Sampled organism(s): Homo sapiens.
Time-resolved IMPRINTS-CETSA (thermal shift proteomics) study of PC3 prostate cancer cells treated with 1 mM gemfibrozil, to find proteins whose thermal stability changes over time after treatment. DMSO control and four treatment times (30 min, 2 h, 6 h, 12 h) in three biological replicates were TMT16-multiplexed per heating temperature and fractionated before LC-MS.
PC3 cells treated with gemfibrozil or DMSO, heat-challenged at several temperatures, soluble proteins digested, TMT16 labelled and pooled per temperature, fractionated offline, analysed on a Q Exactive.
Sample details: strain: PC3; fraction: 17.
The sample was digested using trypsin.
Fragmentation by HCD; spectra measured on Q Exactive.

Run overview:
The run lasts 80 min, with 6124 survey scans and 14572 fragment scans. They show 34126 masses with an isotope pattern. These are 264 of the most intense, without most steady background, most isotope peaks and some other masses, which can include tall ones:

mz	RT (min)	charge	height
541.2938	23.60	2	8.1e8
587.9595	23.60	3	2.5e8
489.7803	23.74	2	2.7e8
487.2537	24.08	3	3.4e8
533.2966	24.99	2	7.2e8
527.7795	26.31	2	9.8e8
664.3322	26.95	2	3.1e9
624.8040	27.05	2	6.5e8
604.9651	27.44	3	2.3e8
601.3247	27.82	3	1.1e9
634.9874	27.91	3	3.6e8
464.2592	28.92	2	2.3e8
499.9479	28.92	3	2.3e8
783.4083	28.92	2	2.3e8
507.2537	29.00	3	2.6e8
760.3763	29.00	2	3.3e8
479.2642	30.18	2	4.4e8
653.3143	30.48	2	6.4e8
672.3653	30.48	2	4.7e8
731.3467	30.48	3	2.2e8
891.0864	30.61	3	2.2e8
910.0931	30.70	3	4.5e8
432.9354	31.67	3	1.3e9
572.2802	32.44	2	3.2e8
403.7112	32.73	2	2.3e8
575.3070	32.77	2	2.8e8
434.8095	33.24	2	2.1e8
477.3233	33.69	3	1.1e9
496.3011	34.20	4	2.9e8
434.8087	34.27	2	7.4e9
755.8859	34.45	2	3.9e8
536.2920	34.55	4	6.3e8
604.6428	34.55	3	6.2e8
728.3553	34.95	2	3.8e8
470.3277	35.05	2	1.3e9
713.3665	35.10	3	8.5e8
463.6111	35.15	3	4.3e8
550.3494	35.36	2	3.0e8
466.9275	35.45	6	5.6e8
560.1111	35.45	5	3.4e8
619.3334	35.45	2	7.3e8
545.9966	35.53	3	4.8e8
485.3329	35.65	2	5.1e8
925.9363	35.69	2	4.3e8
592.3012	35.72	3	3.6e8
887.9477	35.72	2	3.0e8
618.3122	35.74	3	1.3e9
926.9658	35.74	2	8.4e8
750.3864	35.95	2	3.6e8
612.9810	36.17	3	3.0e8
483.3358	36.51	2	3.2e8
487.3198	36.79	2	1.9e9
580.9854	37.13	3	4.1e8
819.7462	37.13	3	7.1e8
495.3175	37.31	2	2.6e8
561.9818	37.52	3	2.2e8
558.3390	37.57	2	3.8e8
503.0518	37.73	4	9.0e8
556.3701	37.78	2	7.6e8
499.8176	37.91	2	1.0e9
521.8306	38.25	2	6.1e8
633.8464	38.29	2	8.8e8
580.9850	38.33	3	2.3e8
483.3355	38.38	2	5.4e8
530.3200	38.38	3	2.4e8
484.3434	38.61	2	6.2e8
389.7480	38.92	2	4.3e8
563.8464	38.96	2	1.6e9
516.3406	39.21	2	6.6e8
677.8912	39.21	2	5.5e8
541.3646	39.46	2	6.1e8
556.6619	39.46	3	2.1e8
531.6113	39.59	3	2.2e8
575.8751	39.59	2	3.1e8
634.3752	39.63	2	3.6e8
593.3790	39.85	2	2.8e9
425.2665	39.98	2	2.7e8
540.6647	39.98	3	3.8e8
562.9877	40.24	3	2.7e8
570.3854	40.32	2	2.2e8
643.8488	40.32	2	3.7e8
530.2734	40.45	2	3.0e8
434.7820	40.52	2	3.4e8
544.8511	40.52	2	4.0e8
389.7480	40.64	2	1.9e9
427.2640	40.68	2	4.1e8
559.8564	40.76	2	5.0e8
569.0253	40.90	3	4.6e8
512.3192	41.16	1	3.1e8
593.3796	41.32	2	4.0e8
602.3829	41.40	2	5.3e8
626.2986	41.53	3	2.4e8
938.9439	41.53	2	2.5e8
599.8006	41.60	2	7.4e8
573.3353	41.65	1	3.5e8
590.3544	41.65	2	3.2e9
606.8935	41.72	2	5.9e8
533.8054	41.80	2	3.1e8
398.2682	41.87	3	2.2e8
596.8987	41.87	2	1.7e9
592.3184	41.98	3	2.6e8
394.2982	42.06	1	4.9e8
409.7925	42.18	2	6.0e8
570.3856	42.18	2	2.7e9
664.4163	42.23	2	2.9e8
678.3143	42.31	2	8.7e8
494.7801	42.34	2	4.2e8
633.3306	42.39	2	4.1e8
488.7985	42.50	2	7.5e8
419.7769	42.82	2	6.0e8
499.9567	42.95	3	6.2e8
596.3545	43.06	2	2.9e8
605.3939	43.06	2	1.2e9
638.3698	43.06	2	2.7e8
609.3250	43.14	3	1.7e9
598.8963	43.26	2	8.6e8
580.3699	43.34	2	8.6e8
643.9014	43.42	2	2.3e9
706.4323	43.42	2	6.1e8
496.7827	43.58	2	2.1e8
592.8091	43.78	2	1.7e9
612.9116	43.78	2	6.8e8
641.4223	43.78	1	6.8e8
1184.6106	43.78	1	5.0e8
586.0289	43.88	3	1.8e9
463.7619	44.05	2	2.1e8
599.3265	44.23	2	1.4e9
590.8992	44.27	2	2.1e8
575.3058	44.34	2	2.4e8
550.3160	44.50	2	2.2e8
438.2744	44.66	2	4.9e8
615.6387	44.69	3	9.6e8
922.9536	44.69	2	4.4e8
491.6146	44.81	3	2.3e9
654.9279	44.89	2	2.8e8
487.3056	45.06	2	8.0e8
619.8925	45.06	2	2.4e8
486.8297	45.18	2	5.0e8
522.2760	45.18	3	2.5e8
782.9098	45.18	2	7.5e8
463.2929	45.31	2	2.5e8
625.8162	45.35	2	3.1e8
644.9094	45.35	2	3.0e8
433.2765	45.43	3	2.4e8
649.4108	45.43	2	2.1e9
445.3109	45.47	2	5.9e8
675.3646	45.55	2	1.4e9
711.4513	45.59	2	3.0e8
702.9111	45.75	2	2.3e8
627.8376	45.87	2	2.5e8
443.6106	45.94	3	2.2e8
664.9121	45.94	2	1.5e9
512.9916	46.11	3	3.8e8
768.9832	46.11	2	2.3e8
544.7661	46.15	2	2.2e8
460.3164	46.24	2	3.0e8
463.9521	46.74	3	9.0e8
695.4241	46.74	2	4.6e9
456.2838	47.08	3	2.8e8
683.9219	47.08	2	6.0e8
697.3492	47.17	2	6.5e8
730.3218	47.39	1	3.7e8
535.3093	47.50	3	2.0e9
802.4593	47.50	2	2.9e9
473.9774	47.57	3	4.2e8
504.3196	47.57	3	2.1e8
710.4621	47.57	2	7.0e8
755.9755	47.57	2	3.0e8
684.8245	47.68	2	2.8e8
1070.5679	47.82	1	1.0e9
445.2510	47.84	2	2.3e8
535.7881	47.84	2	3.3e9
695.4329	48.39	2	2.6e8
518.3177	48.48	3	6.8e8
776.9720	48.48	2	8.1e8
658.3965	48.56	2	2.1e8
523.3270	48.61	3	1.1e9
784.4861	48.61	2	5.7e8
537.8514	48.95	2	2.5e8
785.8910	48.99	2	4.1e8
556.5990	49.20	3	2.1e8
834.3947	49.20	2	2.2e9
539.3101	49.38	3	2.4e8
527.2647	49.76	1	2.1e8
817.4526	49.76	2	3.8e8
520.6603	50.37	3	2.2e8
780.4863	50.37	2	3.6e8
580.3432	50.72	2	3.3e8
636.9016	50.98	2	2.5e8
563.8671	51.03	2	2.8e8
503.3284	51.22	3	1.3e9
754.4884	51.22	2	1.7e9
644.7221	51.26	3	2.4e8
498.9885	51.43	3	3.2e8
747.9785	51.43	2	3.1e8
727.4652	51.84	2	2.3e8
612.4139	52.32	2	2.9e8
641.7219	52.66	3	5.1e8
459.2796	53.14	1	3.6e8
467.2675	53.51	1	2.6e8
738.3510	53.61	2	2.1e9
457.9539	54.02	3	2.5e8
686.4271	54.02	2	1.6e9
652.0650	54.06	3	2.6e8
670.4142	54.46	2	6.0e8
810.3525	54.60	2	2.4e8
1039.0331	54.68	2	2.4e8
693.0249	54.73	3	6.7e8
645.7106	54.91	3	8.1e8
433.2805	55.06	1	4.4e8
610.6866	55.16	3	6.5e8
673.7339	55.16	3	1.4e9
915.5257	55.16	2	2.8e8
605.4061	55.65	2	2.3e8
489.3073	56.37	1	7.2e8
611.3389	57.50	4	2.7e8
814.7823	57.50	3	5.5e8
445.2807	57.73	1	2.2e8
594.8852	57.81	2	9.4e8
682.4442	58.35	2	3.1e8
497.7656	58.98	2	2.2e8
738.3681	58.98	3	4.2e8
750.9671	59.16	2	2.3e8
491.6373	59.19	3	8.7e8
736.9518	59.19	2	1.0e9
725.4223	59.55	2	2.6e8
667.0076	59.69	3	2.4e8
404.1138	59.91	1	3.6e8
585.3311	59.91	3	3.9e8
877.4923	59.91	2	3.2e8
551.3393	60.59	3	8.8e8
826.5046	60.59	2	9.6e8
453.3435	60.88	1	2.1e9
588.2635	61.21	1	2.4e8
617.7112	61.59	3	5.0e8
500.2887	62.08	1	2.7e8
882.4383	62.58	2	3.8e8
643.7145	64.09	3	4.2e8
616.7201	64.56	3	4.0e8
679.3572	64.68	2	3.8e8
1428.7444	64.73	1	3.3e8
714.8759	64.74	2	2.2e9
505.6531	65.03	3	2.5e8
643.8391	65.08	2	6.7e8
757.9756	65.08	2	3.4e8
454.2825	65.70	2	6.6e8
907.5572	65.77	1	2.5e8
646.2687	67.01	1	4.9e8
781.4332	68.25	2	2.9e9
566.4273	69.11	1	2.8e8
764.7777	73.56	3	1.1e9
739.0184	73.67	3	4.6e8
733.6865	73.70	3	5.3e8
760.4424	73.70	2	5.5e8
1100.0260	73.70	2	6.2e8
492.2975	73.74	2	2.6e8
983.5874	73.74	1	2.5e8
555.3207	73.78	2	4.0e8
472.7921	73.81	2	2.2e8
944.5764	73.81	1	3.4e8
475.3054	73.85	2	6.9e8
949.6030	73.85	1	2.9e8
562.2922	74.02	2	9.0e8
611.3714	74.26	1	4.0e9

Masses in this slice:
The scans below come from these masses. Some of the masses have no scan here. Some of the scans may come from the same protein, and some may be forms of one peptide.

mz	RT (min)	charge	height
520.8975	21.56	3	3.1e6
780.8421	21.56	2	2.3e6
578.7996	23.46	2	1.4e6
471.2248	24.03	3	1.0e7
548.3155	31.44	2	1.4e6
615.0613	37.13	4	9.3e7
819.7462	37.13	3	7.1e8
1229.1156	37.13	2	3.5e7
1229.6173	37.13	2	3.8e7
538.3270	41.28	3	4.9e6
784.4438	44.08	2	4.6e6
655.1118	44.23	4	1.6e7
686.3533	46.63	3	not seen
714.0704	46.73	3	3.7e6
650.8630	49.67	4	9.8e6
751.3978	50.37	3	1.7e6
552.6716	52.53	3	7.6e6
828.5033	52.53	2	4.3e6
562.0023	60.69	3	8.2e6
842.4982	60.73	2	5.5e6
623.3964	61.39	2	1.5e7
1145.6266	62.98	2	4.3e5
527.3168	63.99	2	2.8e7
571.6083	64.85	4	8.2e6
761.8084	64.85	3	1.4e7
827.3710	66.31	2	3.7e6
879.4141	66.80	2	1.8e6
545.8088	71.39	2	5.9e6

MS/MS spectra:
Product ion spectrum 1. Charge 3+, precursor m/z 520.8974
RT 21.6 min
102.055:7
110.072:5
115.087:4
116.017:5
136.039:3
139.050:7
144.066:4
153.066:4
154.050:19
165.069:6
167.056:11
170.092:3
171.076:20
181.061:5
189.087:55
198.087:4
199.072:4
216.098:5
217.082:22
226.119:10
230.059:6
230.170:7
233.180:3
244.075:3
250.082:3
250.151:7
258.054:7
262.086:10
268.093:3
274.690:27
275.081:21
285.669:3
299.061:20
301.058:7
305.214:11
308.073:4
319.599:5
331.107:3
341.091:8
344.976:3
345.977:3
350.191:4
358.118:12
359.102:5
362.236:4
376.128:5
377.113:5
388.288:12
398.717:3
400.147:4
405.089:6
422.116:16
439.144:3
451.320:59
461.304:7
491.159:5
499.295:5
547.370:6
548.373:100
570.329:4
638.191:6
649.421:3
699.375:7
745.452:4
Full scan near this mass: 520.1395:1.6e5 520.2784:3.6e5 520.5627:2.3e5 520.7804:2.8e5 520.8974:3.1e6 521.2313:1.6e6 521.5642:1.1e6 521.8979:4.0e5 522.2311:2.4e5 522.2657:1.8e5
Candidate: SEC[Carbamidomethyl]NM[Oxidation]C[Carbamidomethyl]NTPK[TMTpro] 0.99
Protein: Zinc finger Ran-binding domain-containing protein 2 (ZRANB2, O95218)
Ions assigned: 102.055 -> immonium E | 189.087 -> a2 | 198.087 -> internal-NT-H2O | 199.072 -> b2-H2O | 216.098 -> internal-NT | 217.082 -> b2 | 262.086 -> internal-NM[Oxidation] | 274.690 -> y2++ | 275.081 -> internal-C[Carbamidomethyl]N | 305.214 -> cleaved tag | 308.073 -> internal-M[Oxidation]C[Carbamidomethyl] | 358.118 -> internal-C[Carbamidomethyl]NT-H2O | 359.102 -> b3-H2O | 376.128 -> internal-C[Carbamidomethyl]NT | 377.113 -> b3 | 422.116 -> internal-C[Carbamidomethyl]NM[Oxidation] | 451.320 -> y1 | 491.159 -> b4 | 548.373 -> y2 | 638.191 -> b5 | 649.421 -> y3 | 745.452 -> y4-H2O

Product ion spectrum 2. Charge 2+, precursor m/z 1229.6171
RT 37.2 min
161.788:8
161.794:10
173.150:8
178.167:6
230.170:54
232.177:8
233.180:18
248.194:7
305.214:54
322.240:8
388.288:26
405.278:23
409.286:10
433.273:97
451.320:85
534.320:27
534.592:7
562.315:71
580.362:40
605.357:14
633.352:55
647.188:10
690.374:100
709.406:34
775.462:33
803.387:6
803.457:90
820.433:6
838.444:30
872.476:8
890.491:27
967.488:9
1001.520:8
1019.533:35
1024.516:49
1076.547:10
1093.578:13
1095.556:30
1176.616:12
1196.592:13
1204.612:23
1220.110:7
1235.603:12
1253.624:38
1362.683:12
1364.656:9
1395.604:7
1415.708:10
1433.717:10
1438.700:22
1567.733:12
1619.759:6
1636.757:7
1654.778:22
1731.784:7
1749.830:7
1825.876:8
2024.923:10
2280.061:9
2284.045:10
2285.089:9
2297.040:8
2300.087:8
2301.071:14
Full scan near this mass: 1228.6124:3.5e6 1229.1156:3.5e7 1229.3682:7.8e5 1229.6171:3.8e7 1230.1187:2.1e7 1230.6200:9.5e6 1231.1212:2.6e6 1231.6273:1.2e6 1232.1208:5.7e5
Candidate: [TMTpro]-QEAGISEGQGTAGEEEEK[TMTpro] at M+1 0.99
Protein: Density-regulated protein (DENR, O43583)
Ions assigned: 305.214 -> cleaved tag | 405.278 -> a1 | 433.273 -> b1 | 451.320 -> y1 | 534.320 -> a2 | 562.315 -> b2 | 580.362 -> y2 | 605.357 -> a3 | 633.352 -> b3 | 690.374 -> b4 | 709.406 -> y3 | 775.462 -> a5 | 803.457 -> b5 | 820.433 -> y4-H2O | 838.444 -> y4 | 872.476 -> b6-H2O | 890.491 -> b6 | 967.488 -> y5 | 1001.520 -> b7-H2O | 1019.533 -> b7 | 1024.516 -> y6 | 1076.547 -> b8 | 1095.556 -> y7 | 1176.616 -> a9 | 1196.592 -> y8 | 1204.612 -> b9 | 1220.110 -> precursor-H2O++ | 1235.603 -> y9-H2O | 1253.624 -> y9 | 1362.683 -> b11 | 1364.656 -> y10-NH3 | 1415.708 -> b12-H2O | 1433.717 -> b12 | 1438.700 -> y11 | 1567.733 -> y12 | 1636.757 -> y13-H2O | 1654.778 -> y13 | 1731.784 -> b15-NH3 | 1749.830 -> y14-H2O

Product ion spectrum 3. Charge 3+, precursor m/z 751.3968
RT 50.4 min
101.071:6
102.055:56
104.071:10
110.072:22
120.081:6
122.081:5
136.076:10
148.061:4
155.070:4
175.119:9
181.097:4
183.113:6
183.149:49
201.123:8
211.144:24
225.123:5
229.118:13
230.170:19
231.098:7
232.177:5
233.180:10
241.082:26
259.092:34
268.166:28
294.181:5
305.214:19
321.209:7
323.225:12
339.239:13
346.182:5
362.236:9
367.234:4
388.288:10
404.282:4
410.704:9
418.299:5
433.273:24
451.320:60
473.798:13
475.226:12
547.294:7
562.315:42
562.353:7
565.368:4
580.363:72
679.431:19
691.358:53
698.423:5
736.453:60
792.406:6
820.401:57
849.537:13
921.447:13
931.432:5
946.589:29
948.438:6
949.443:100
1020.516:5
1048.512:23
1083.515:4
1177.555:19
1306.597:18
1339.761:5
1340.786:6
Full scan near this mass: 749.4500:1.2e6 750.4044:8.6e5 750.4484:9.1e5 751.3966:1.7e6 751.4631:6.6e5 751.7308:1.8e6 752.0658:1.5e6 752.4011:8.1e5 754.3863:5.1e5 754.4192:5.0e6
Candidate: [TMTpro]-GAEEEEVEEPLGVEK[TMTpro] 0.99
Protein: Paralemmin-3 (PALM3, A6NDB9)
Ions assigned: 102.055 -> immonium E | 183.149 -> internal-PL-CO | 201.123 -> internal-EV-CO | 211.144 -> internal-PL | 229.118 -> internal-EV | 231.098 -> internal-EE-CO | 241.082 -> internal-EE-H2O | 259.092 -> internal-EE | 268.166 -> internal-PLG | 305.214 -> cleaved tag | 362.236 -> b1 | 367.234 -> internal-PLGV | 433.273 -> b2 | 451.320 -> y1 | 473.798 -> y6++ | 562.315 -> b3 | 562.353 -> y2-H2O | 580.363 -> y2 | 679.431 -> y3 | 691.358 -> b4 | 736.453 -> y4 | 792.406 -> a5 | 820.401 -> b5 | 849.537 -> y5 | 921.447 -> a6 | 931.432 -> b6-H2O | 946.589 -> y6 | 949.443 -> b6 | 1020.516 -> a7 | 1048.512 -> b7 | 1177.555 -> b8 | 1306.597 -> b9

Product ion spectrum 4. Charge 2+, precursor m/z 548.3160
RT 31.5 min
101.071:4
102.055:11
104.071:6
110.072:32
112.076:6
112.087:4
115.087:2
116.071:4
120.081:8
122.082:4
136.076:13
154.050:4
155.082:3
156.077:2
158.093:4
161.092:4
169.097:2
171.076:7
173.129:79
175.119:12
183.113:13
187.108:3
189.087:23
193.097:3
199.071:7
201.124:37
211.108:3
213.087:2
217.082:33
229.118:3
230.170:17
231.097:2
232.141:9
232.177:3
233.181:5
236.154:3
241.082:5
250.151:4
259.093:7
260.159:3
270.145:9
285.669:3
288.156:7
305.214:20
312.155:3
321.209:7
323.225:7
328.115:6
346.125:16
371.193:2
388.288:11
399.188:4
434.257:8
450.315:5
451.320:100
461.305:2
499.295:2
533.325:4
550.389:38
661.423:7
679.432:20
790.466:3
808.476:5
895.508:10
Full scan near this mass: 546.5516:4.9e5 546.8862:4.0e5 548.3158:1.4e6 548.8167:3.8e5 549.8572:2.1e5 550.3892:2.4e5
Candidate: SLSEEVK[TMTpro] 0.99
Protein: Methylmalonyl-CoA epimerase, mitochondrial (MCEE, Q96PE7)
Ions assigned: 102.055 -> immonium E | 173.129 -> a2 | 183.113 -> b2-H2O | 189.087 -> internal-SE-CO | 199.071 -> internal-SE-H2O | 201.124 -> b2 | 211.108 -> internal-EV-H2O | 217.082 -> internal-SE | 229.118 -> internal-EV | 231.097 -> internal-EE-CO | 241.082 -> internal-EE-H2O | 259.093 -> internal-EE | 260.159 -> a3 | 270.145 -> b3-H2O | 288.156 -> b3 | 305.214 -> cleaved tag | 328.115 -> internal-SEE-H2O | 346.125 -> internal-SEE | 399.188 -> b4-H2O | 451.320 -> y1 | 550.389 -> y2 | 661.423 -> y3-H2O | 679.432 -> y3 | 790.466 -> y4-H2O | 808.476 -> y4 | 895.508 -> y5

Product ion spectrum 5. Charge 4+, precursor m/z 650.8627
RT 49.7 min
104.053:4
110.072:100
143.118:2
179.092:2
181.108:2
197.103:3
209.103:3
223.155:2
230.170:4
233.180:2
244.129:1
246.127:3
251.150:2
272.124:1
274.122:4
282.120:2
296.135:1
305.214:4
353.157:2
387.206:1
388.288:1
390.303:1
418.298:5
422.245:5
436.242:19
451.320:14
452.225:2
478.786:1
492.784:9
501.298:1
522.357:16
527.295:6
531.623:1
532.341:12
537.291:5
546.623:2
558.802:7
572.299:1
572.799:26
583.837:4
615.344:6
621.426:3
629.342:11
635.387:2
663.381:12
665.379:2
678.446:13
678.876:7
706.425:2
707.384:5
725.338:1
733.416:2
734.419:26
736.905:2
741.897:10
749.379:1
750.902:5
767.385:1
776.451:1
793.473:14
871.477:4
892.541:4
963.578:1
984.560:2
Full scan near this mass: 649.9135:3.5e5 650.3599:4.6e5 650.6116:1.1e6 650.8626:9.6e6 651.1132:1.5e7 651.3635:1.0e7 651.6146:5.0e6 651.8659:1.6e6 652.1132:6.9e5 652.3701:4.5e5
Candidate: [TMTpro]-INMAHLC[Carbamidomethyl]IVGSHAVN[Deamidated]GVAK[TMTpro] 0.99
Protein: Glycogen phosphorylase, liver form (PYGL, P06737)
Ions assigned: 104.053 -> immonium M | 110.072 -> immonium H | 181.108 -> internal-AH-CO | 209.103 -> internal-AH | 223.155 -> internal-HL-CO | 244.129 -> internal-VGS | 246.127 -> internal-LC[Carbamidomethyl]-CO | 251.150 -> internal-HL | 272.124 -> internal-VN[Deamidated]G | 274.122 -> internal-LC[Carbamidomethyl] | 282.120 -> internal-GSH | 296.135 -> internal-SHA | 305.214 -> cleaved tag | 353.157 -> internal-GSHA | 387.206 -> internal-LC[Carbamidomethyl]I | 390.303 -> a1 | 418.298 -> b1 | 436.242 -> b5++ | 451.320 -> y1 | 492.784 -> b6++ | 522.357 -> y2 | 532.341 -> b2 | 546.623 -> b12+++ | 572.799 -> b7++ | 621.426 -> y3 | 629.342 -> b8++ | 635.387 -> a3 | 663.381 -> b3 | 678.446 -> y4 | 678.876 -> b9++ | 706.425 -> a4 | 707.384 -> b10++ | 734.419 -> b4 | 741.897 -> b11-H2O++ | 750.902 -> b11++ | 776.451 -> y5-NH3 | 793.473 -> y5 | 871.477 -> b5 | 892.541 -> y6 | 963.578 -> y7 | 984.560 -> b6

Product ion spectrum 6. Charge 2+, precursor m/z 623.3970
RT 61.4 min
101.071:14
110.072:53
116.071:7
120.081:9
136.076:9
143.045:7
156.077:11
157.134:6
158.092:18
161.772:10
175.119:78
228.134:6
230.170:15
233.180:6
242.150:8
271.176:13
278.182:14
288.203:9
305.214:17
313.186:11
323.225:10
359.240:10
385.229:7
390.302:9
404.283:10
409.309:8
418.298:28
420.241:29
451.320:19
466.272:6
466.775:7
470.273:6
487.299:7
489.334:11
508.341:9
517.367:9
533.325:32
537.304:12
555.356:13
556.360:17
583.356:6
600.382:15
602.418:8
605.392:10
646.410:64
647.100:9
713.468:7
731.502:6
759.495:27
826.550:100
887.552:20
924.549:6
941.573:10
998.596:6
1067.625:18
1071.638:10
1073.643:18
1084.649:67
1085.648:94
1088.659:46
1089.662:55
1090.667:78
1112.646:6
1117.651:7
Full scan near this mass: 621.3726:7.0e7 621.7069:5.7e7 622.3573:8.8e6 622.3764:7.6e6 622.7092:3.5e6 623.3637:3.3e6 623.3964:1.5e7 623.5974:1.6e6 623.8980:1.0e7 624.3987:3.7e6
Candidate: [TMTpro]-DLLLQALR 0.99
Protein: Apoptosis-associated speck-like protein containing a CARD (PYCARD, Q9ULZ3)
Ions assigned: 101.071 -> immonium Q | 158.092 -> y1-NH3 | 175.119 -> y1 | 271.176 -> y2-NH3 | 288.203 -> y2 | 305.214 -> cleaved tag | 313.186 -> internal-LQA | 359.240 -> y3 | 420.241 -> b1 | 470.273 -> y4-NH3 | 487.299 -> y4 | 533.325 -> b2 | 583.356 -> y5-NH3 | 600.382 -> y5 | 646.410 -> b3 | 713.468 -> y6 | 731.502 -> a4 | 759.495 -> b4 | 826.550 -> y7 | 887.552 -> b5

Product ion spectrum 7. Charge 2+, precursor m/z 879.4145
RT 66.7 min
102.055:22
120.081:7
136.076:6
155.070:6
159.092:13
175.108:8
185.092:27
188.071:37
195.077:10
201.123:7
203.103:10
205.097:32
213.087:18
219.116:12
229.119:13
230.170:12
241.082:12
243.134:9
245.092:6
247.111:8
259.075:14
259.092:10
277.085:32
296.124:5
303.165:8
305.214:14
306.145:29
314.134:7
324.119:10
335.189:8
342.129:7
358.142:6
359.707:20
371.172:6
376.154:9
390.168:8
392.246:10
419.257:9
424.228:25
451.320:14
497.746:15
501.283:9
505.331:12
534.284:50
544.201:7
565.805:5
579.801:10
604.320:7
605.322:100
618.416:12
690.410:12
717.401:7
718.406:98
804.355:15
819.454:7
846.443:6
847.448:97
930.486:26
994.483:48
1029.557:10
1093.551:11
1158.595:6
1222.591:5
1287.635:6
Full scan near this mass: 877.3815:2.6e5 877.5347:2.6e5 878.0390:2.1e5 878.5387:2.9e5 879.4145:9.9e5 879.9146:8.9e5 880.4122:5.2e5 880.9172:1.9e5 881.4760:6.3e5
Candidate: [TMTpro]-NDALEM[Oxidation]VEETTW 0.99
Protein: Very long-chain specific acyl-CoA dehydrogenase, mitochondrial (ACADVL, P49748)
Ions assigned: 102.055 -> immonium E | 159.092 -> immonium W | 175.108 -> internal-TT-CO | 185.092 -> internal-TT-H2O | 201.123 -> internal-VE-CO | 203.103 -> internal-TT | 205.097 -> y1 | 219.116 -> internal-M[Oxidation]V-CO | 229.119 -> internal-VE | 241.082 -> internal-EE-H2O | 243.134 -> internal-LE | 247.111 -> internal-M[Oxidation]V | 259.075 -> internal-EM[Oxidation]-H2O | 259.092 -> internal-EE | 277.085 -> internal-EM[Oxidation] | 305.214 -> cleaved tag | 306.145 -> y2 | 358.142 -> internal-EM[Oxidation]V-H2O | 376.154 -> internal-EM[Oxidation]V | 390.168 -> internal-LEM[Oxidation] | 419.257 -> b1 | 534.284 -> b2 | 605.322 -> b3 | 690.410 -> a4 | 718.406 -> b4 | 819.454 -> a5 | 847.448 -> b5 | 930.486 -> b6-CH4SO | 994.483 -> b6 | 1029.557 -> b7-CH4SO | 1093.551 -> b7 | 1158.595 -> b8-CH4SO | 1222.591 -> b8 | 1287.635 -> b9-CH4SO

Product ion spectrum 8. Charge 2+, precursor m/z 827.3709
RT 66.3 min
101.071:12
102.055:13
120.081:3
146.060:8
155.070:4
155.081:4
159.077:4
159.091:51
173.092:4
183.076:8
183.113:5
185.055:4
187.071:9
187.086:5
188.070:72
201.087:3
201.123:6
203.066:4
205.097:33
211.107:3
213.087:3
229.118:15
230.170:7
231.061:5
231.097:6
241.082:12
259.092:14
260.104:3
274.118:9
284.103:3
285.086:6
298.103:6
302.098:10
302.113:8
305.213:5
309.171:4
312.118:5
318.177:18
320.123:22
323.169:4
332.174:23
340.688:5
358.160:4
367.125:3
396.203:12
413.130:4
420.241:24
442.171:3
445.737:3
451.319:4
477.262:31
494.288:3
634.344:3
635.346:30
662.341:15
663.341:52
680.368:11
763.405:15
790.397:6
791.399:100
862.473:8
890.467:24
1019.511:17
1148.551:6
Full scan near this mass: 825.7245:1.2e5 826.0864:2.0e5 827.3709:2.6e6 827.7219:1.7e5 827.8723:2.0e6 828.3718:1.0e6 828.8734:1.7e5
Candidate: [TMTpro]-DGWQVEEADDW 0.99
Protein: Glycogen phosphorylase, liver form (PYGL, P06737)
Ions assigned: 101.071 -> immonium Q | 102.055 -> immonium E | 159.077 -> internal-AD-CO | 159.091 -> immonium W | 173.092 -> internal-EA-CO | 183.076 -> internal-EA-H2O | 187.071 -> internal-AD | 187.086 -> y1-H2O | 201.087 -> internal-EA | 201.123 -> internal-VE-CO | 203.066 -> internal-DD-CO | 205.097 -> y1 | 211.107 -> internal-VE-H2O | 229.118 -> internal-VE | 231.061 -> internal-DD | 231.097 -> internal-EE-CO | 241.082 -> internal-EE-H2O | 259.092 -> internal-EE | 302.098 -> internal-ADD | 302.113 -> y2-H2O | 305.213 -> cleaved tag | 320.123 -> y2 | 358.160 -> internal-VEE | 420.241 -> b1 | 477.262 -> b2 | 635.346 -> a3 | 663.341 -> b3 | 763.405 -> a4 | 791.399 -> b4 | 862.473 -> a5 | 890.467 -> b5 | 1019.511 -> b6 | 1148.551 -> b7

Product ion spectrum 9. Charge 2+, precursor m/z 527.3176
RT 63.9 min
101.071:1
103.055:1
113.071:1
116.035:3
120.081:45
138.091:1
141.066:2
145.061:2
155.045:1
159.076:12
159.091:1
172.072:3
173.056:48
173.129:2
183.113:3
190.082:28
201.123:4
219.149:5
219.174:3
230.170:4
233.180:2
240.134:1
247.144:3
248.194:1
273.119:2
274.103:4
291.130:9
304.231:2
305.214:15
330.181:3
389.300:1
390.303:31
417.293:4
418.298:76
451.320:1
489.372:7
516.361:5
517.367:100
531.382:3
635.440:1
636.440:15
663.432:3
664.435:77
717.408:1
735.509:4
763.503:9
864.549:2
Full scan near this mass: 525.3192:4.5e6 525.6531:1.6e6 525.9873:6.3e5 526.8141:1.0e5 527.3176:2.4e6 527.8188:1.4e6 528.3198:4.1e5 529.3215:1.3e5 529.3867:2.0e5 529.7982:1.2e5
Candidate: [TMTpro]-IVFVTGN 0.95
Protein: Inosine triphosphate pyrophosphatase (ITPA, Q9BY32)
Ions assigned: 116.035 -> y1-NH3 | 120.081 -> immonium F | 141.066 -> internal-TG-H2O | 159.076 -> internal-TG | 172.072 -> y2-H2O | 173.056 -> y2-NH3 | 173.129 -> internal-VT-CO | 183.113 -> internal-VT-H2O | 190.082 -> y2 | 201.123 -> internal-VT | 219.149 -> internal-VF-CO | 247.144 -> internal-VF | 273.119 -> y3-H2O | 274.103 -> y3-NH3 | 291.130 -> y3 | 305.214 -> cleaved tag | 390.303 -> a1 | 418.298 -> b1 | 489.372 -> a2 | 517.367 -> b2 | 636.440 -> a3 | 664.435 -> b3 | 735.509 -> a4 | 763.503 -> b4 | 864.549 -> b5

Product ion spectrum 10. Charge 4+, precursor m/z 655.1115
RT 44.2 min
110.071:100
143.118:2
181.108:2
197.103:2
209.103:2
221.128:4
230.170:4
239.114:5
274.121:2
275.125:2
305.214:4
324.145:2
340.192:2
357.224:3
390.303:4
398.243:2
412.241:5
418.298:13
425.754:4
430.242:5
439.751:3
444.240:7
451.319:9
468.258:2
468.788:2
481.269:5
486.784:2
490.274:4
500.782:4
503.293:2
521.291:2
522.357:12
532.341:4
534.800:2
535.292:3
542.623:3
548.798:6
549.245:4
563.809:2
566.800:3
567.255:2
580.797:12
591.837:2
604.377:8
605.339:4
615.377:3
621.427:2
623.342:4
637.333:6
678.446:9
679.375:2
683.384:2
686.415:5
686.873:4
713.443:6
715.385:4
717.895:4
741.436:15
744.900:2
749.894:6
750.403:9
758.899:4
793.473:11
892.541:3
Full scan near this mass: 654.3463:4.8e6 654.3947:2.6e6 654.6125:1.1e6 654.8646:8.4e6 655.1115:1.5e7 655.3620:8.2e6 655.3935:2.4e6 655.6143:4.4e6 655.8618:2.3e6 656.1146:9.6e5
Candidate: [TMTpro]-INM[Oxidation]AHLC[Carbamidomethyl]IVGSHAVN[Deamidated]GVAK[TMTpro] at M+1 0.90
Protein: Glycogen phosphorylase, liver form (PYGL, P06737)
Ions assigned: 110.071 -> immonium H | 181.108 -> internal-AH-CO | 209.103 -> internal-AH | 274.121 -> internal-LC[Carbamidomethyl] | 305.214 -> cleaved tag | 390.303 -> a1 | 418.298 -> b1 | 444.240 -> b5++ | 451.319 -> y1 | 500.782 -> b6++ | 522.357 -> y2 | 532.341 -> b2 | 580.797 -> b7++ | 615.377 -> b3-CH4SO | 621.427 -> y3 | 637.333 -> b8++ | 678.446 -> y4 | 679.375 -> b3 | 686.415 -> b4-CH4SO | 686.873 -> b9++ | 715.385 -> b10++ | 749.894 -> b11-H2O++ | 758.899 -> b11++ | 793.473 -> y5 | 892.541 -> y6

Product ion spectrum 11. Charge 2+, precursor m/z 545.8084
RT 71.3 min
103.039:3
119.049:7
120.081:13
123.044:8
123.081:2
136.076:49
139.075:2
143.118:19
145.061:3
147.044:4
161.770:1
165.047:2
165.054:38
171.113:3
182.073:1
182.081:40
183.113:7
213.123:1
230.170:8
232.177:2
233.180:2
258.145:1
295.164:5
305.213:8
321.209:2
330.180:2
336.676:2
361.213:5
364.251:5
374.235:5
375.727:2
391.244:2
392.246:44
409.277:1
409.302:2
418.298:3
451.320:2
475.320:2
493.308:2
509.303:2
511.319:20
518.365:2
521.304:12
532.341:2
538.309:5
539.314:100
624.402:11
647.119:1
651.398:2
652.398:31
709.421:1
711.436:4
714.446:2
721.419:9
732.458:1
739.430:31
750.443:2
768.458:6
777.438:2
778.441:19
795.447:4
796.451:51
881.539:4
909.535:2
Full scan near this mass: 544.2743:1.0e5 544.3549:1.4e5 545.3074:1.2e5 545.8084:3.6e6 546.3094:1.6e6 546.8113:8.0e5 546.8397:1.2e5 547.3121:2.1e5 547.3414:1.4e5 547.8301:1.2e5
Candidate: [TMTpro]-SFLSGLY 0.99
Protein: tRNA (adenine(58)-N(1))-methyltransferase non-catalytic subunit TRM6 (TRMT6, Q9UJA5) (or a close relative)
Ions assigned: 120.081 -> immonium F | 136.076 -> immonium Y | 143.118 -> internal-GL-CO | 145.061 -> internal-SG | 171.113 -> internal-GL | 182.081 -> y1 | 258.145 -> internal-LSG | 295.164 -> y2 | 305.213 -> cleaved tag | 364.251 -> a1 | 392.246 -> b1 | 511.319 -> a2 | 521.304 -> b2-H2O | 539.314 -> b2 | 624.402 -> a3 | 652.398 -> b3 | 711.436 -> a4 | 721.419 -> b4-H2O | 739.430 -> b4 | 768.458 -> a5 | 778.441 -> b5-H2O | 796.451 -> b5 | 881.539 -> a6 | 909.535 -> b6

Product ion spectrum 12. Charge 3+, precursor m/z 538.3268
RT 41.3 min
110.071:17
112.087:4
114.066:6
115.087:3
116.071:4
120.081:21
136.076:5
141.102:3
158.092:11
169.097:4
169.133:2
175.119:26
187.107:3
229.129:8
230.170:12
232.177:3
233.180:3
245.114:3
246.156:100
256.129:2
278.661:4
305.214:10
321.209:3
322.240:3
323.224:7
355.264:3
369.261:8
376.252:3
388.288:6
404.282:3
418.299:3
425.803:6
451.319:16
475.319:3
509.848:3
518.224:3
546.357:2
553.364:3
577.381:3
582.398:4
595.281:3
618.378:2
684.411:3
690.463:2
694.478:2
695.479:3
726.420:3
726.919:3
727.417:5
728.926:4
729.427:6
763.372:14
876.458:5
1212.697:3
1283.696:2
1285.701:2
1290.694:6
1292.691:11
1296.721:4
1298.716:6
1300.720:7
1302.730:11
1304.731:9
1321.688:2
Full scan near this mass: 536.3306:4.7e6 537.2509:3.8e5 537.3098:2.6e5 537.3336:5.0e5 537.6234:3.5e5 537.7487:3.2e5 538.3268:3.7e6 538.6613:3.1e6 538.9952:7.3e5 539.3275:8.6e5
Candidate: [TMTpro]-K[TMTpro]LPASFDAR 0.99
Protein: Cathepsin B (CTSB, P07858)
Ions assigned: 112.087 -> immonium R-NH3 | 120.081 -> immonium F | 141.102 -> internal-PA-CO | 158.092 -> y1-NH3 | 169.097 -> internal-PA | 175.119 -> y1 | 229.129 -> y2-NH3 | 246.156 -> y2 | 256.129 -> internal-PAS | 305.214 -> cleaved tag | 369.261 -> b1++ | 425.803 -> b2++ | 509.848 -> b4++ | 518.224 -> internal-PASFD | 553.364 -> b5++ | 595.281 -> y5 | 684.411 -> b7++ | 763.372 -> y7 | 876.458 -> y8

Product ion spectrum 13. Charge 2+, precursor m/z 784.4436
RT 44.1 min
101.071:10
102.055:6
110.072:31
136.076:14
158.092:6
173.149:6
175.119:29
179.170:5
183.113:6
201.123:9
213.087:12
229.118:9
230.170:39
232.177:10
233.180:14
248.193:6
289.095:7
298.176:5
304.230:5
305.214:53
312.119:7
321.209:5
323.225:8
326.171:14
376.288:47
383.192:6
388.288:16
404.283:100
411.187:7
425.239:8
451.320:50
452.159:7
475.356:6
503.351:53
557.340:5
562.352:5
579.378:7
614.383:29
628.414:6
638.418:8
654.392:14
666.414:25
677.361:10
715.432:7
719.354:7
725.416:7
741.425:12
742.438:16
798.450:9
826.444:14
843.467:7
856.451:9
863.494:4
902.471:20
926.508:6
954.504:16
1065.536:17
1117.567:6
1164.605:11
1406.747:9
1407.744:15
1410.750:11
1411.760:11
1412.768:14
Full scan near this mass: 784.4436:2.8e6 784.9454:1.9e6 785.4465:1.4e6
Candidate: [TMTpro]-VVYC[Carbamidomethyl]QYK[TMTpro] 0.99
Protein: tRNA (adenine(58)-N(1))-methyltransferase non-catalytic subunit TRM6 (TRMT6, Q9UJA5)
Ions assigned: 101.071 -> immonium Q | 136.076 -> immonium Y | 289.095 -> internal-C[Carbamidomethyl]Q | 305.214 -> cleaved tag | 376.288 -> a1 | 404.283 -> b1 | 451.320 -> y1 | 452.159 -> internal-YC[Carbamidomethyl]Q | 475.356 -> a2 | 503.351 -> b2 | 614.383 -> y2 | 638.418 -> a3 | 666.414 -> b3 | 725.416 -> y3-NH3 | 742.438 -> y3 | 798.450 -> a4 | 826.444 -> b4 | 902.471 -> y4 | 926.508 -> a5 | 954.504 -> b5 | 1065.536 -> y5 | 1117.567 -> b6 | 1164.605 -> y6

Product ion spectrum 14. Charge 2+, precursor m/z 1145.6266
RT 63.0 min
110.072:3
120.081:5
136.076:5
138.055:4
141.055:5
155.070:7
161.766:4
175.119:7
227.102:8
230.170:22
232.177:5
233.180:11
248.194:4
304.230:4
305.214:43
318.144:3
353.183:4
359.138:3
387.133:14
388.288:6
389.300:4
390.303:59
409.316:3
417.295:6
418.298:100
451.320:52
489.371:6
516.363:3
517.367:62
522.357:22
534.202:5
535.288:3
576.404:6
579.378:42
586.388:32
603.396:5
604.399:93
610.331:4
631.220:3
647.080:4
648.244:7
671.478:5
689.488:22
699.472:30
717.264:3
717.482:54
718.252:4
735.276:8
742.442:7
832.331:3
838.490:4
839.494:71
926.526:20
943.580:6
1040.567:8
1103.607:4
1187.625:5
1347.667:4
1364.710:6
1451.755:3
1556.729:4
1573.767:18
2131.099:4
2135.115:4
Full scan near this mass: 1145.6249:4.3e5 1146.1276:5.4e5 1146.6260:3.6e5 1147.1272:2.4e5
Candidate: [TMTpro]-IVSLPEC[Carbamidomethyl]FNSPYGAK[TMTpro] 0.99
Protein: Omega-amidase NIT2 (NIT2, Q9NQR4)
Ions assigned: 120.081 -> immonium F | 136.076 -> immonium Y | 227.102 -> internal-PE | 305.214 -> cleaved tag | 318.144 -> internal-PYG | 387.133 -> internal-PEC[Carbamidomethyl] | 390.303 -> a1 | 418.298 -> b1 | 451.320 -> y1 | 489.371 -> a2 | 517.367 -> b2 | 522.357 -> y2 | 534.202 -> internal-PEC[Carbamidomethyl]F | 576.404 -> a3 | 579.378 -> y3 | 586.388 -> b3-H2O | 604.399 -> b3 | 648.244 -> internal-PEC[Carbamidomethyl]FN | 689.488 -> a4 | 699.472 -> b4-H2O | 717.482 -> b4 | 735.276 -> internal-PEC[Carbamidomethyl]FNS | 742.442 -> y4 | 839.494 -> y5 | 926.526 -> y6 | 943.580 -> b6 | 1040.567 -> y7 | 1103.607 -> b7 | 1347.667 -> y9 | 1364.710 -> b9 | 1451.755 -> b10 | 1556.729 -> y11-NH3 | 1573.767 -> y11

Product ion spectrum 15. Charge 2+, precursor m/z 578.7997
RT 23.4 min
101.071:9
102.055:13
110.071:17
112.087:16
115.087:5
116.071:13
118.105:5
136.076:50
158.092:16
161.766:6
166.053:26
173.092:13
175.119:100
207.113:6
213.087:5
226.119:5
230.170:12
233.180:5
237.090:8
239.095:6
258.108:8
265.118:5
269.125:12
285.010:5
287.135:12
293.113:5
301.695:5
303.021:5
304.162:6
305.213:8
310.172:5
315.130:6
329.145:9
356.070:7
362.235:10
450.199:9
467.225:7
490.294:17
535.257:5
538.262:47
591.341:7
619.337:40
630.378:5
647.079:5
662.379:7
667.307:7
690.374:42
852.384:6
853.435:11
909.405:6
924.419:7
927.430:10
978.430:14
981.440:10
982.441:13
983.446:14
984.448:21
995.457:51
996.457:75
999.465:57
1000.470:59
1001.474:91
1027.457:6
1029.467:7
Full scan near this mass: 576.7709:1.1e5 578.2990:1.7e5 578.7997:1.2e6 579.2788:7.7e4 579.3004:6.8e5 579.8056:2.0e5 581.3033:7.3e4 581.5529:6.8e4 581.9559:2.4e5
Candidate: [TMTpro]-GQEAYER 0.99
Protein: Non-lysosomal glucosylceramidase (GBA2, Q9HCG7)
Ions assigned: 101.071 -> immonium Q | 102.055 -> immonium E | 112.087 -> immonium R-NH3 | 136.076 -> immonium Y | 158.092 -> y1-NH3 | 175.119 -> y1 | 287.135 -> y2-NH3 | 304.162 -> y2 | 305.213 -> cleaved tag | 329.145 -> internal-QEA | 362.235 -> b1 | 450.199 -> y3-NH3 | 467.225 -> y3 | 490.294 -> b2 | 538.262 -> y4 | 591.341 -> a3 | 619.337 -> b3 | 662.379 -> a4 | 667.307 -> y5 | 690.374 -> b4 | 853.435 -> b5

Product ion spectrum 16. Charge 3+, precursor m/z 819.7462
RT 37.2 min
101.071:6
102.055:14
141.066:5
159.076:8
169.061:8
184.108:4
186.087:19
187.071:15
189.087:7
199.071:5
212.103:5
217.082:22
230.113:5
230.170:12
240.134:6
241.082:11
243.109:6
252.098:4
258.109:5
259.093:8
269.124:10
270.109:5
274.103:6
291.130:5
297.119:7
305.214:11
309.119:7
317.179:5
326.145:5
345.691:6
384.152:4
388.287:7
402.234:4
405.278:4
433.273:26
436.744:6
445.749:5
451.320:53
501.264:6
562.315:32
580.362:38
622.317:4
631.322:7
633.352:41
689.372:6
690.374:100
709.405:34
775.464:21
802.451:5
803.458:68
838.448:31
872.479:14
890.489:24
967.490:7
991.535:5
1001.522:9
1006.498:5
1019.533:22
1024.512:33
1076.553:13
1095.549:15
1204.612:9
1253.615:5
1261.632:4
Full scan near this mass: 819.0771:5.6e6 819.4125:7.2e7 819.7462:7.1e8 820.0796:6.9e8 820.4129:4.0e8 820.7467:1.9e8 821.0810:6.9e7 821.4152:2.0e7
Candidate: [TMTpro]-QEAGISEGQGTAGEEEEK[TMTpro] 0.99
Protein: Density-regulated protein (DENR, O43583)
Ions assigned: 101.071 -> immonium Q | 102.055 -> immonium E | 141.066 -> internal-GT-H2O | 159.076 -> internal-GT | 169.061 -> internal-EG-H2O | 186.087 -> internal-GQ | 187.071 -> internal-EG | 189.087 -> internal-SE-CO | 199.071 -> internal-SE-H2O | 212.103 -> internal-GTA-H2O | 217.082 -> internal-SE | 230.113 -> internal-GTA | 241.082 -> internal-EE-H2O | 243.109 -> internal-GQG | 258.109 -> internal-EAG | 259.093 -> internal-EE | 274.103 -> internal-SEG | 305.214 -> cleaved tag | 405.278 -> a1 | 433.273 -> b1 | 451.320 -> y1 | 562.315 -> b2 | 580.362 -> y2 | 633.352 -> b3 | 690.374 -> b4 | 709.405 -> y3 | 775.464 -> a5 | 803.458 -> b5 | 838.448 -> y4 | 872.479 -> b6-H2O | 890.489 -> b6 | 967.490 -> y5 | 991.535 -> a7 | 1001.522 -> b7-H2O | 1006.498 -> y6-H2O | 1019.533 -> b7 | 1024.512 -> y6 | 1076.553 -> b8 | 1095.549 -> y7 | 1204.612 -> b9 | 1253.615 -> y9 | 1261.632 -> b10

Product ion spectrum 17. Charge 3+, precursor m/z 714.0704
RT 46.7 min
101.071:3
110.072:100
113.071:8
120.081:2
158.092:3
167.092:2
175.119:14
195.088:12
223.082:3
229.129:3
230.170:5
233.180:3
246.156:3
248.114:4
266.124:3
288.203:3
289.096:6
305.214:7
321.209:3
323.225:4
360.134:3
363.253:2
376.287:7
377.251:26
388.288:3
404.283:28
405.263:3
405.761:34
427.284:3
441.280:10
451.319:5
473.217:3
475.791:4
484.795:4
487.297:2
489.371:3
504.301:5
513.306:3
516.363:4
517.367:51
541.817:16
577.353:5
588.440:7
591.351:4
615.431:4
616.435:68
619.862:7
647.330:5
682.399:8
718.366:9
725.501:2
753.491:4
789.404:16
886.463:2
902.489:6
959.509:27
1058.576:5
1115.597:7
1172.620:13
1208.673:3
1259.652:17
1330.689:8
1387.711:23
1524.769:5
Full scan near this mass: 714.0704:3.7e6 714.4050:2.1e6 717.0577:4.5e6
Candidate: [TMTpro]-VLVHGASGGVGLAAC[Carbamidomethyl]QIAR 0.99
Protein: Quinone oxidoreductase (CRYZ, Q08257)
Ions assigned: 101.071 -> immonium Q | 110.072 -> immonium H | 158.092 -> y1-NH3 | 167.092 -> internal-HG-CO | 175.119 -> y1 | 195.088 -> internal-HG | 229.129 -> y2-NH3 | 246.156 -> y2 | 266.124 -> internal-HGA | 289.096 -> internal-C[Carbamidomethyl]Q | 305.214 -> cleaved tag | 360.134 -> internal-AC[Carbamidomethyl]Q | 376.287 -> a1 | 377.251 -> b4++ | 404.283 -> b1 | 405.761 -> b5++ | 441.280 -> b6++ | 473.217 -> internal-AC[Carbamidomethyl]QI | 475.791 -> b7-H2O++ | 484.795 -> b7++ | 487.297 -> y4 | 489.371 -> a2 | 504.301 -> b8-H2O++ | 513.306 -> b8++ | 517.367 -> b2 | 541.817 -> b9++ | 588.440 -> a3 | 591.351 -> b10++ | 616.435 -> b3 | 619.862 -> b11++ | 647.330 -> y5 | 718.366 -> y6 | 725.501 -> a4 | 753.491 -> b4 | 789.404 -> y7 | 902.489 -> y8 | 959.509 -> y9 | 1058.576 -> y10 | 1115.597 -> y11 | 1172.620 -> y12 | 1259.652 -> y13 | 1330.689 -> y14 | 1387.711 -> y15 | 1524.769 -> y16

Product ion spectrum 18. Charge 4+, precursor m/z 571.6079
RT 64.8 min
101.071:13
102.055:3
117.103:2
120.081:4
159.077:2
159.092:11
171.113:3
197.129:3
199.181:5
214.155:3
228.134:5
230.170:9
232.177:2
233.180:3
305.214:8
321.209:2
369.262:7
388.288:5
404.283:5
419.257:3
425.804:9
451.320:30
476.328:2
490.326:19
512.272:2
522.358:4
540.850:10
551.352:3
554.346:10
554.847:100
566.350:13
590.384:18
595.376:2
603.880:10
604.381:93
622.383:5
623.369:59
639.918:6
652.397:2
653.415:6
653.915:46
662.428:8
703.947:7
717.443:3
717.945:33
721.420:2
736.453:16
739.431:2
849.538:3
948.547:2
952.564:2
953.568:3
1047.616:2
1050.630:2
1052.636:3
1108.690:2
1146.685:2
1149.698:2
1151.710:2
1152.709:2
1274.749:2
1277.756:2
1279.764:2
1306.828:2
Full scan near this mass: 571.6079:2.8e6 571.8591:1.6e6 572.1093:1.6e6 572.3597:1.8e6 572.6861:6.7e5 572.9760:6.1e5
Candidate: [TMTpro]-K[TMTpro]LEEVVQILGDK[TMTpro] 0.99
Protein: Inosine triphosphate pyrophosphatase (ITPA, Q9BY32)
Ions assigned: 101.071 -> immonium Q | 102.055 -> immonium E | 171.113 -> internal-LG | 228.134 -> internal-VQ | 305.214 -> cleaved tag | 369.262 -> b1++ | 425.804 -> b2++ | 451.320 -> y1 | 490.326 -> b3++ | 554.847 -> b4++ | 566.350 -> y2 | 595.376 -> b5-H2O++ | 604.381 -> b5++ | 623.369 -> y3 | 653.915 -> b6++ | 717.945 -> b7++ | 736.453 -> y4 | 849.538 -> y5 | 1108.690 -> b4 | 1306.828 -> b6

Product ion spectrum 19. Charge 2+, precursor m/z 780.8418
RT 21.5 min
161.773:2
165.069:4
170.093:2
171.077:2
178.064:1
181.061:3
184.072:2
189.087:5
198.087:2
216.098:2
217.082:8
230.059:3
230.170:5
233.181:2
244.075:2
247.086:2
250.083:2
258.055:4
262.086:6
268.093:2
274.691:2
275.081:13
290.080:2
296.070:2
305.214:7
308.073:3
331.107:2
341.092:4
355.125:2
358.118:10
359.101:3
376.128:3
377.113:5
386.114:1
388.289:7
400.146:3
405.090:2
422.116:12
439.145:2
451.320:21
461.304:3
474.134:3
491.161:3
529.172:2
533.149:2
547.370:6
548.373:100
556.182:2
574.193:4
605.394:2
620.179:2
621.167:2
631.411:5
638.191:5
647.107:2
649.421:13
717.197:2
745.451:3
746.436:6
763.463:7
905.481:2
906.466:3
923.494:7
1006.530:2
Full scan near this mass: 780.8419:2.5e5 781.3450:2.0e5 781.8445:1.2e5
Same neutral mass as scan 1, at another charge and at about the same time. The peaks in common include scan 1's b2, b3, b4, b5, y1, y2 and y3.
Candidate: SEC[Carbamidomethyl]NM[Oxidation]C[Carbamidomethyl]NTPK[TMTpro] 0.99
Protein: Zinc finger Ran-binding domain-containing protein 2 (ZRANB2, O95218)
Ions assigned: 189.087 -> a2 | 198.087 -> internal-NT-H2O | 216.098 -> internal-NT | 217.082 -> b2 | 247.086 -> internal-C[Carbamidomethyl]N-CO | 262.086 -> internal-NM[Oxidation] | 275.081 -> internal-C[Carbamidomethyl]N | 290.080 -> internal-EC[Carbamidomethyl] | 305.214 -> cleaved tag | 308.073 -> internal-M[Oxidation]C[Carbamidomethyl] | 358.118 -> internal-C[Carbamidomethyl]NT-H2O | 359.101 -> b3-H2O | 376.128 -> internal-C[Carbamidomethyl]NT | 377.113 -> b3 | 422.116 -> internal-C[Carbamidomethyl]NM[Oxidation] | 451.320 -> y1 | 474.134 -> b4-NH3 | 491.161 -> b4 | 548.373 -> y2 | 574.193 -> b5-CH4SO | 620.179 -> b5-H2O | 621.167 -> b5-NH3 | 631.411 -> y3-H2O | 638.191 -> b5 | 649.421 -> y3 | 745.451 -> y4-H2O | 746.436 -> y4-NH3 | 763.463 -> y4 | 905.481 -> y5-H2O | 906.466 -> y5-NH3 | 923.494 -> y5 | 1006.530 -> y6-CH4SO

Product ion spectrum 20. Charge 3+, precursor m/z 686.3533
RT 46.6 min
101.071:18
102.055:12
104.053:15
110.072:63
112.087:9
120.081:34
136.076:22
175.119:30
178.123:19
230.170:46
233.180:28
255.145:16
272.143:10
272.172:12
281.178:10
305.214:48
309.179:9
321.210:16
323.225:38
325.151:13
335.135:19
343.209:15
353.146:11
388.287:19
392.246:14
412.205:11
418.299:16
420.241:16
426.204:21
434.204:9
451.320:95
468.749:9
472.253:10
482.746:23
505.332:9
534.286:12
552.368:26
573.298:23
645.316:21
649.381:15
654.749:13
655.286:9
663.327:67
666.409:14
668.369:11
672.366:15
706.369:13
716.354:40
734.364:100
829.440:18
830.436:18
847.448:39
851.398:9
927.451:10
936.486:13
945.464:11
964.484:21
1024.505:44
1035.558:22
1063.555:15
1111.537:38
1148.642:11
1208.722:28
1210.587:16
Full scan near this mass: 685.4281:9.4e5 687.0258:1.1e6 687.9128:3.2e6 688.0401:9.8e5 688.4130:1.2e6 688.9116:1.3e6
Candidate: [TMTpro]-DGGEALVSPD[Dehydrated]GTVTEAPR 0.75; [TMTpro]-DGGEALVS[Dehydrated]PDGTVTEAPR 0.05
Protein: Adenosylhomocysteinase 3 (AHCYL2, Q96HN2), if the peptide is right
Ions assigned (top candidate): 102.055 -> immonium E | 112.087 -> immonium R-NH3 | 175.119 -> y1 | 255.145 -> y2-NH3 | 272.172 -> y2 | 305.214 -> cleaved tag | 343.209 -> y3 | 353.146 -> internal-PD[Dehydrated]GT | 392.246 -> a1 | 420.241 -> b1 | 472.253 -> y4 | 534.286 -> b3 | 573.298 -> y5 | 645.316 -> b4-H2O | 663.327 -> b4 | 672.366 -> y6 | 706.369 -> a5 | 716.354 -> b5-H2O | 734.364 -> b5 | 829.440 -> b6-H2O | 830.436 -> y8 | 847.448 -> b6 | 927.451 -> y9 | 1024.505 -> y10 | 1111.537 -> y11

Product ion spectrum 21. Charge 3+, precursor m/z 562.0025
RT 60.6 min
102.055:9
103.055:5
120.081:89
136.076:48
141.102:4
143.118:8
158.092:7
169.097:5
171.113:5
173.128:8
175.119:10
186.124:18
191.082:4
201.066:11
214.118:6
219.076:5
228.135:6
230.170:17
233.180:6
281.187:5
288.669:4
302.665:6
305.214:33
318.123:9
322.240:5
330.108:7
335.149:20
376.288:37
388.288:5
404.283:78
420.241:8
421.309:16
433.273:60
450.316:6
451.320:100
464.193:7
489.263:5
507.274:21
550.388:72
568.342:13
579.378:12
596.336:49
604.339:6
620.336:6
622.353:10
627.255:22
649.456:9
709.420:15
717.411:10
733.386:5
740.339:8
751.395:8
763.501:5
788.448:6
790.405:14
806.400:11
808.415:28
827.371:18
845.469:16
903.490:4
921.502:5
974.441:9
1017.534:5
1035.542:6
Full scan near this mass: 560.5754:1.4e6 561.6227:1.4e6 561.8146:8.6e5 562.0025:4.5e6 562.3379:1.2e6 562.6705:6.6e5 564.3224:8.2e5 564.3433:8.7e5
Candidate: [TMTpro]-DSPIAGFLQK[TMTpro] 0.99
Protein: Methylmalonyl-CoA epimerase, mitochondrial (MCEE, Q96PE7)
Ions assigned: 120.081 -> immonium F | 305.214 -> cleaved tag | 420.241 -> b1 | 451.320 -> y1 | 489.263 -> b2-H2O | 507.274 -> b2 | 579.378 -> y2 | 717.411 -> b4 | 788.448 -> b5 | 845.469 -> b6

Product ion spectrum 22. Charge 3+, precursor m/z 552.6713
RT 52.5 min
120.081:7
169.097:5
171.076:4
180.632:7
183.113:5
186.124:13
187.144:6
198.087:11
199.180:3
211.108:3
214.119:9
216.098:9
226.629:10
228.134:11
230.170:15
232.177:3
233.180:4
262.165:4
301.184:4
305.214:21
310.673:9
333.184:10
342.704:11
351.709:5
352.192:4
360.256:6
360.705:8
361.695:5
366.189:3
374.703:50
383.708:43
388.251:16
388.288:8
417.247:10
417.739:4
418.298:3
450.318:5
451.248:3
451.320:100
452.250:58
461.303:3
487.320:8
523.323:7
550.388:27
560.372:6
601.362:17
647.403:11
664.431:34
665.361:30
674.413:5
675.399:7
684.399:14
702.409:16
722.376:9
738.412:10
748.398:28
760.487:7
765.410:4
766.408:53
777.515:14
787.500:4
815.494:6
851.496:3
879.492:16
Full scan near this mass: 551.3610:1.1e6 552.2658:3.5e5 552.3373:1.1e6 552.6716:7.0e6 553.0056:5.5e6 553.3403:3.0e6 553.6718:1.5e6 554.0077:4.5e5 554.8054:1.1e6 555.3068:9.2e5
Candidate: [TMTpro]-M[Oxidation]VNTLLNVK[TMTpro] 0.99
Protein: D-aminoacyl-tRNA deacylase 2 (DTD2, Q96FN9)
Ions assigned: 186.124 -> internal-VN-CO | 198.087 -> internal-NT-H2O | 214.119 -> internal-VN | 216.098 -> internal-NT | 228.134 -> internal-LN | 305.214 -> cleaved tag | 451.320 -> y1 | 452.250 -> b1 | 487.320 -> y6-H2O++ | 523.323 -> a2 | 550.388 -> y2 | 601.362 -> b3-CH4SO | 647.403 -> y3-NH3 | 664.431 -> y3 | 665.361 -> b3 | 702.409 -> b4-CH4SO | 738.412 -> a4 | 748.398 -> b4-H2O | 760.487 -> y4-NH3 | 766.408 -> b4 | 777.515 -> y4 | 815.494 -> b5-CH4SO | 851.496 -> a5 | 879.492 -> b5

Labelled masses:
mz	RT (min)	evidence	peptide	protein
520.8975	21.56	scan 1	SEC[Carbamidomethyl]NM[Oxidation]C[Carbamidomethyl]NTPK[TMTpro]	ZRANB2
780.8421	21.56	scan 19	SEC[Carbamidomethyl]NM[Oxidation]C[Carbamidomethyl]NTPK[TMTpro]	ZRANB2
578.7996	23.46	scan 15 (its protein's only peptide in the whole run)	[TMTpro]-GQEAYER	GBA2 (rests on one peptide)
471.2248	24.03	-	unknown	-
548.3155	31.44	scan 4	SLSEEVK[TMTpro]	MCEE
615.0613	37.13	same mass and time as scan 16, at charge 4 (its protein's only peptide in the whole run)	[TMTpro]-QEAGISEGQGTAGEEEEK[TMTpro]	DENR (rests on one peptide)
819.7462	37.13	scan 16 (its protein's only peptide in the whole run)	[TMTpro]-QEAGISEGQGTAGEEEEK[TMTpro]	DENR (rests on one peptide)
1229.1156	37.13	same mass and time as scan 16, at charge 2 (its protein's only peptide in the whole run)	[TMTpro]-QEAGISEGQGTAGEEEEK[TMTpro]	DENR (rests on one peptide)
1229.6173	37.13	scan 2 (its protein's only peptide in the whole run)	[TMTpro]-QEAGISEGQGTAGEEEEK[TMTpro] at M+1	DENR (rests on one peptide)
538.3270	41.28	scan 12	[TMTpro]-K[TMTpro]LPASFDAR	CTSB
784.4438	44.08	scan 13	[TMTpro]-VVYC[Carbamidomethyl]QYK[TMTpro]	TRMT6
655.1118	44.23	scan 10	[TMTpro]-INM[Oxidation]AHLC[Carbamidomethyl]IVGSHAVN[Deamidated]GVAK[TMTpro] at M+1	PYGL
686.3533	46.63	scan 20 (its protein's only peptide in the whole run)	[TMTpro]-DGGEALVSPD[Dehydrated]GTVTEAPR (uncertain)	AHCYL2, if the peptide is right (rests on one peptide)
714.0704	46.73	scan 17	[TMTpro]-VLVHGASGGVGLAAC[Carbamidomethyl]QIAR	CRYZ
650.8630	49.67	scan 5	[TMTpro]-INMAHLC[Carbamidomethyl]IVGSHAVN[Deamidated]GVAK[TMTpro]	PYGL
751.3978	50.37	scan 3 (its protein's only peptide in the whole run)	[TMTpro]-GAEEEEVEEPLGVEK[TMTpro]	PALM3 (rests on one peptide)
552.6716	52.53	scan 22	[TMTpro]-M[Oxidation]VNTLLNVK[TMTpro]	DTD2
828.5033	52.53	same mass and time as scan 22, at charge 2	[TMTpro]-M[Oxidation]VNTLLNVK[TMTpro]	DTD2
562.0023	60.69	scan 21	[TMTpro]-DSPIAGFLQK[TMTpro]	MCEE
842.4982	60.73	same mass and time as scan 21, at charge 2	[TMTpro]-DSPIAGFLQK[TMTpro]	MCEE
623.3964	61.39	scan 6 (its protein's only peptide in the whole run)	[TMTpro]-DLLLQALR	PYCARD (rests on one peptide)
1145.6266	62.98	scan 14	[TMTpro]-IVSLPEC[Carbamidomethyl]FNSPYGAK[TMTpro]	NIT2
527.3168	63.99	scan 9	[TMTpro]-IVFVTGN	ITPA
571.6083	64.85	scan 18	[TMTpro]-K[TMTpro]LEEVVQILGDK[TMTpro]	ITPA
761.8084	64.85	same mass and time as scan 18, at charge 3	[TMTpro]-K[TMTpro]LEEVVQILGDK[TMTpro]	ITPA
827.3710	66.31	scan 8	[TMTpro]-DGWQVEEADDW	PYGL
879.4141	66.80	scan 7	[TMTpro]-NDALEM[Oxidation]VEETTW	ACADVL
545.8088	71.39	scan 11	[TMTpro]-SFLSGLY	TRMT6 (or a close relative)

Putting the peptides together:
- Scans 4 and 21: 2 peptides of Methylmalonyl-CoA epimerase, mitochondrial (MCEE, Q96PE7). These scans cover residues 105-114 and 144-150 of its 176 residues.
- Scans 5, 8 and 10: 2 peptides of Glycogen phosphorylase, liver form (PYGL, P06737). These scans cover residues 173-183 and 440-458 of its 847 residues.
- Scans 9 and 18: 2 peptides of Inosine triphosphate pyrophosphatase (ITPA, Q9BY32). These scans cover residues 10-16 and 19-30 of its 194 residues.
- Scans 11 and 13: 2 peptides of tRNA (adenine(58)-N(1))-methyltransferase non-catalytic subunit TRM6 (TRMT6, Q9UJA5). These scans cover residues 249-255 and 398-404 of its 497 residues. 1 of the peptides could also come from a close relative.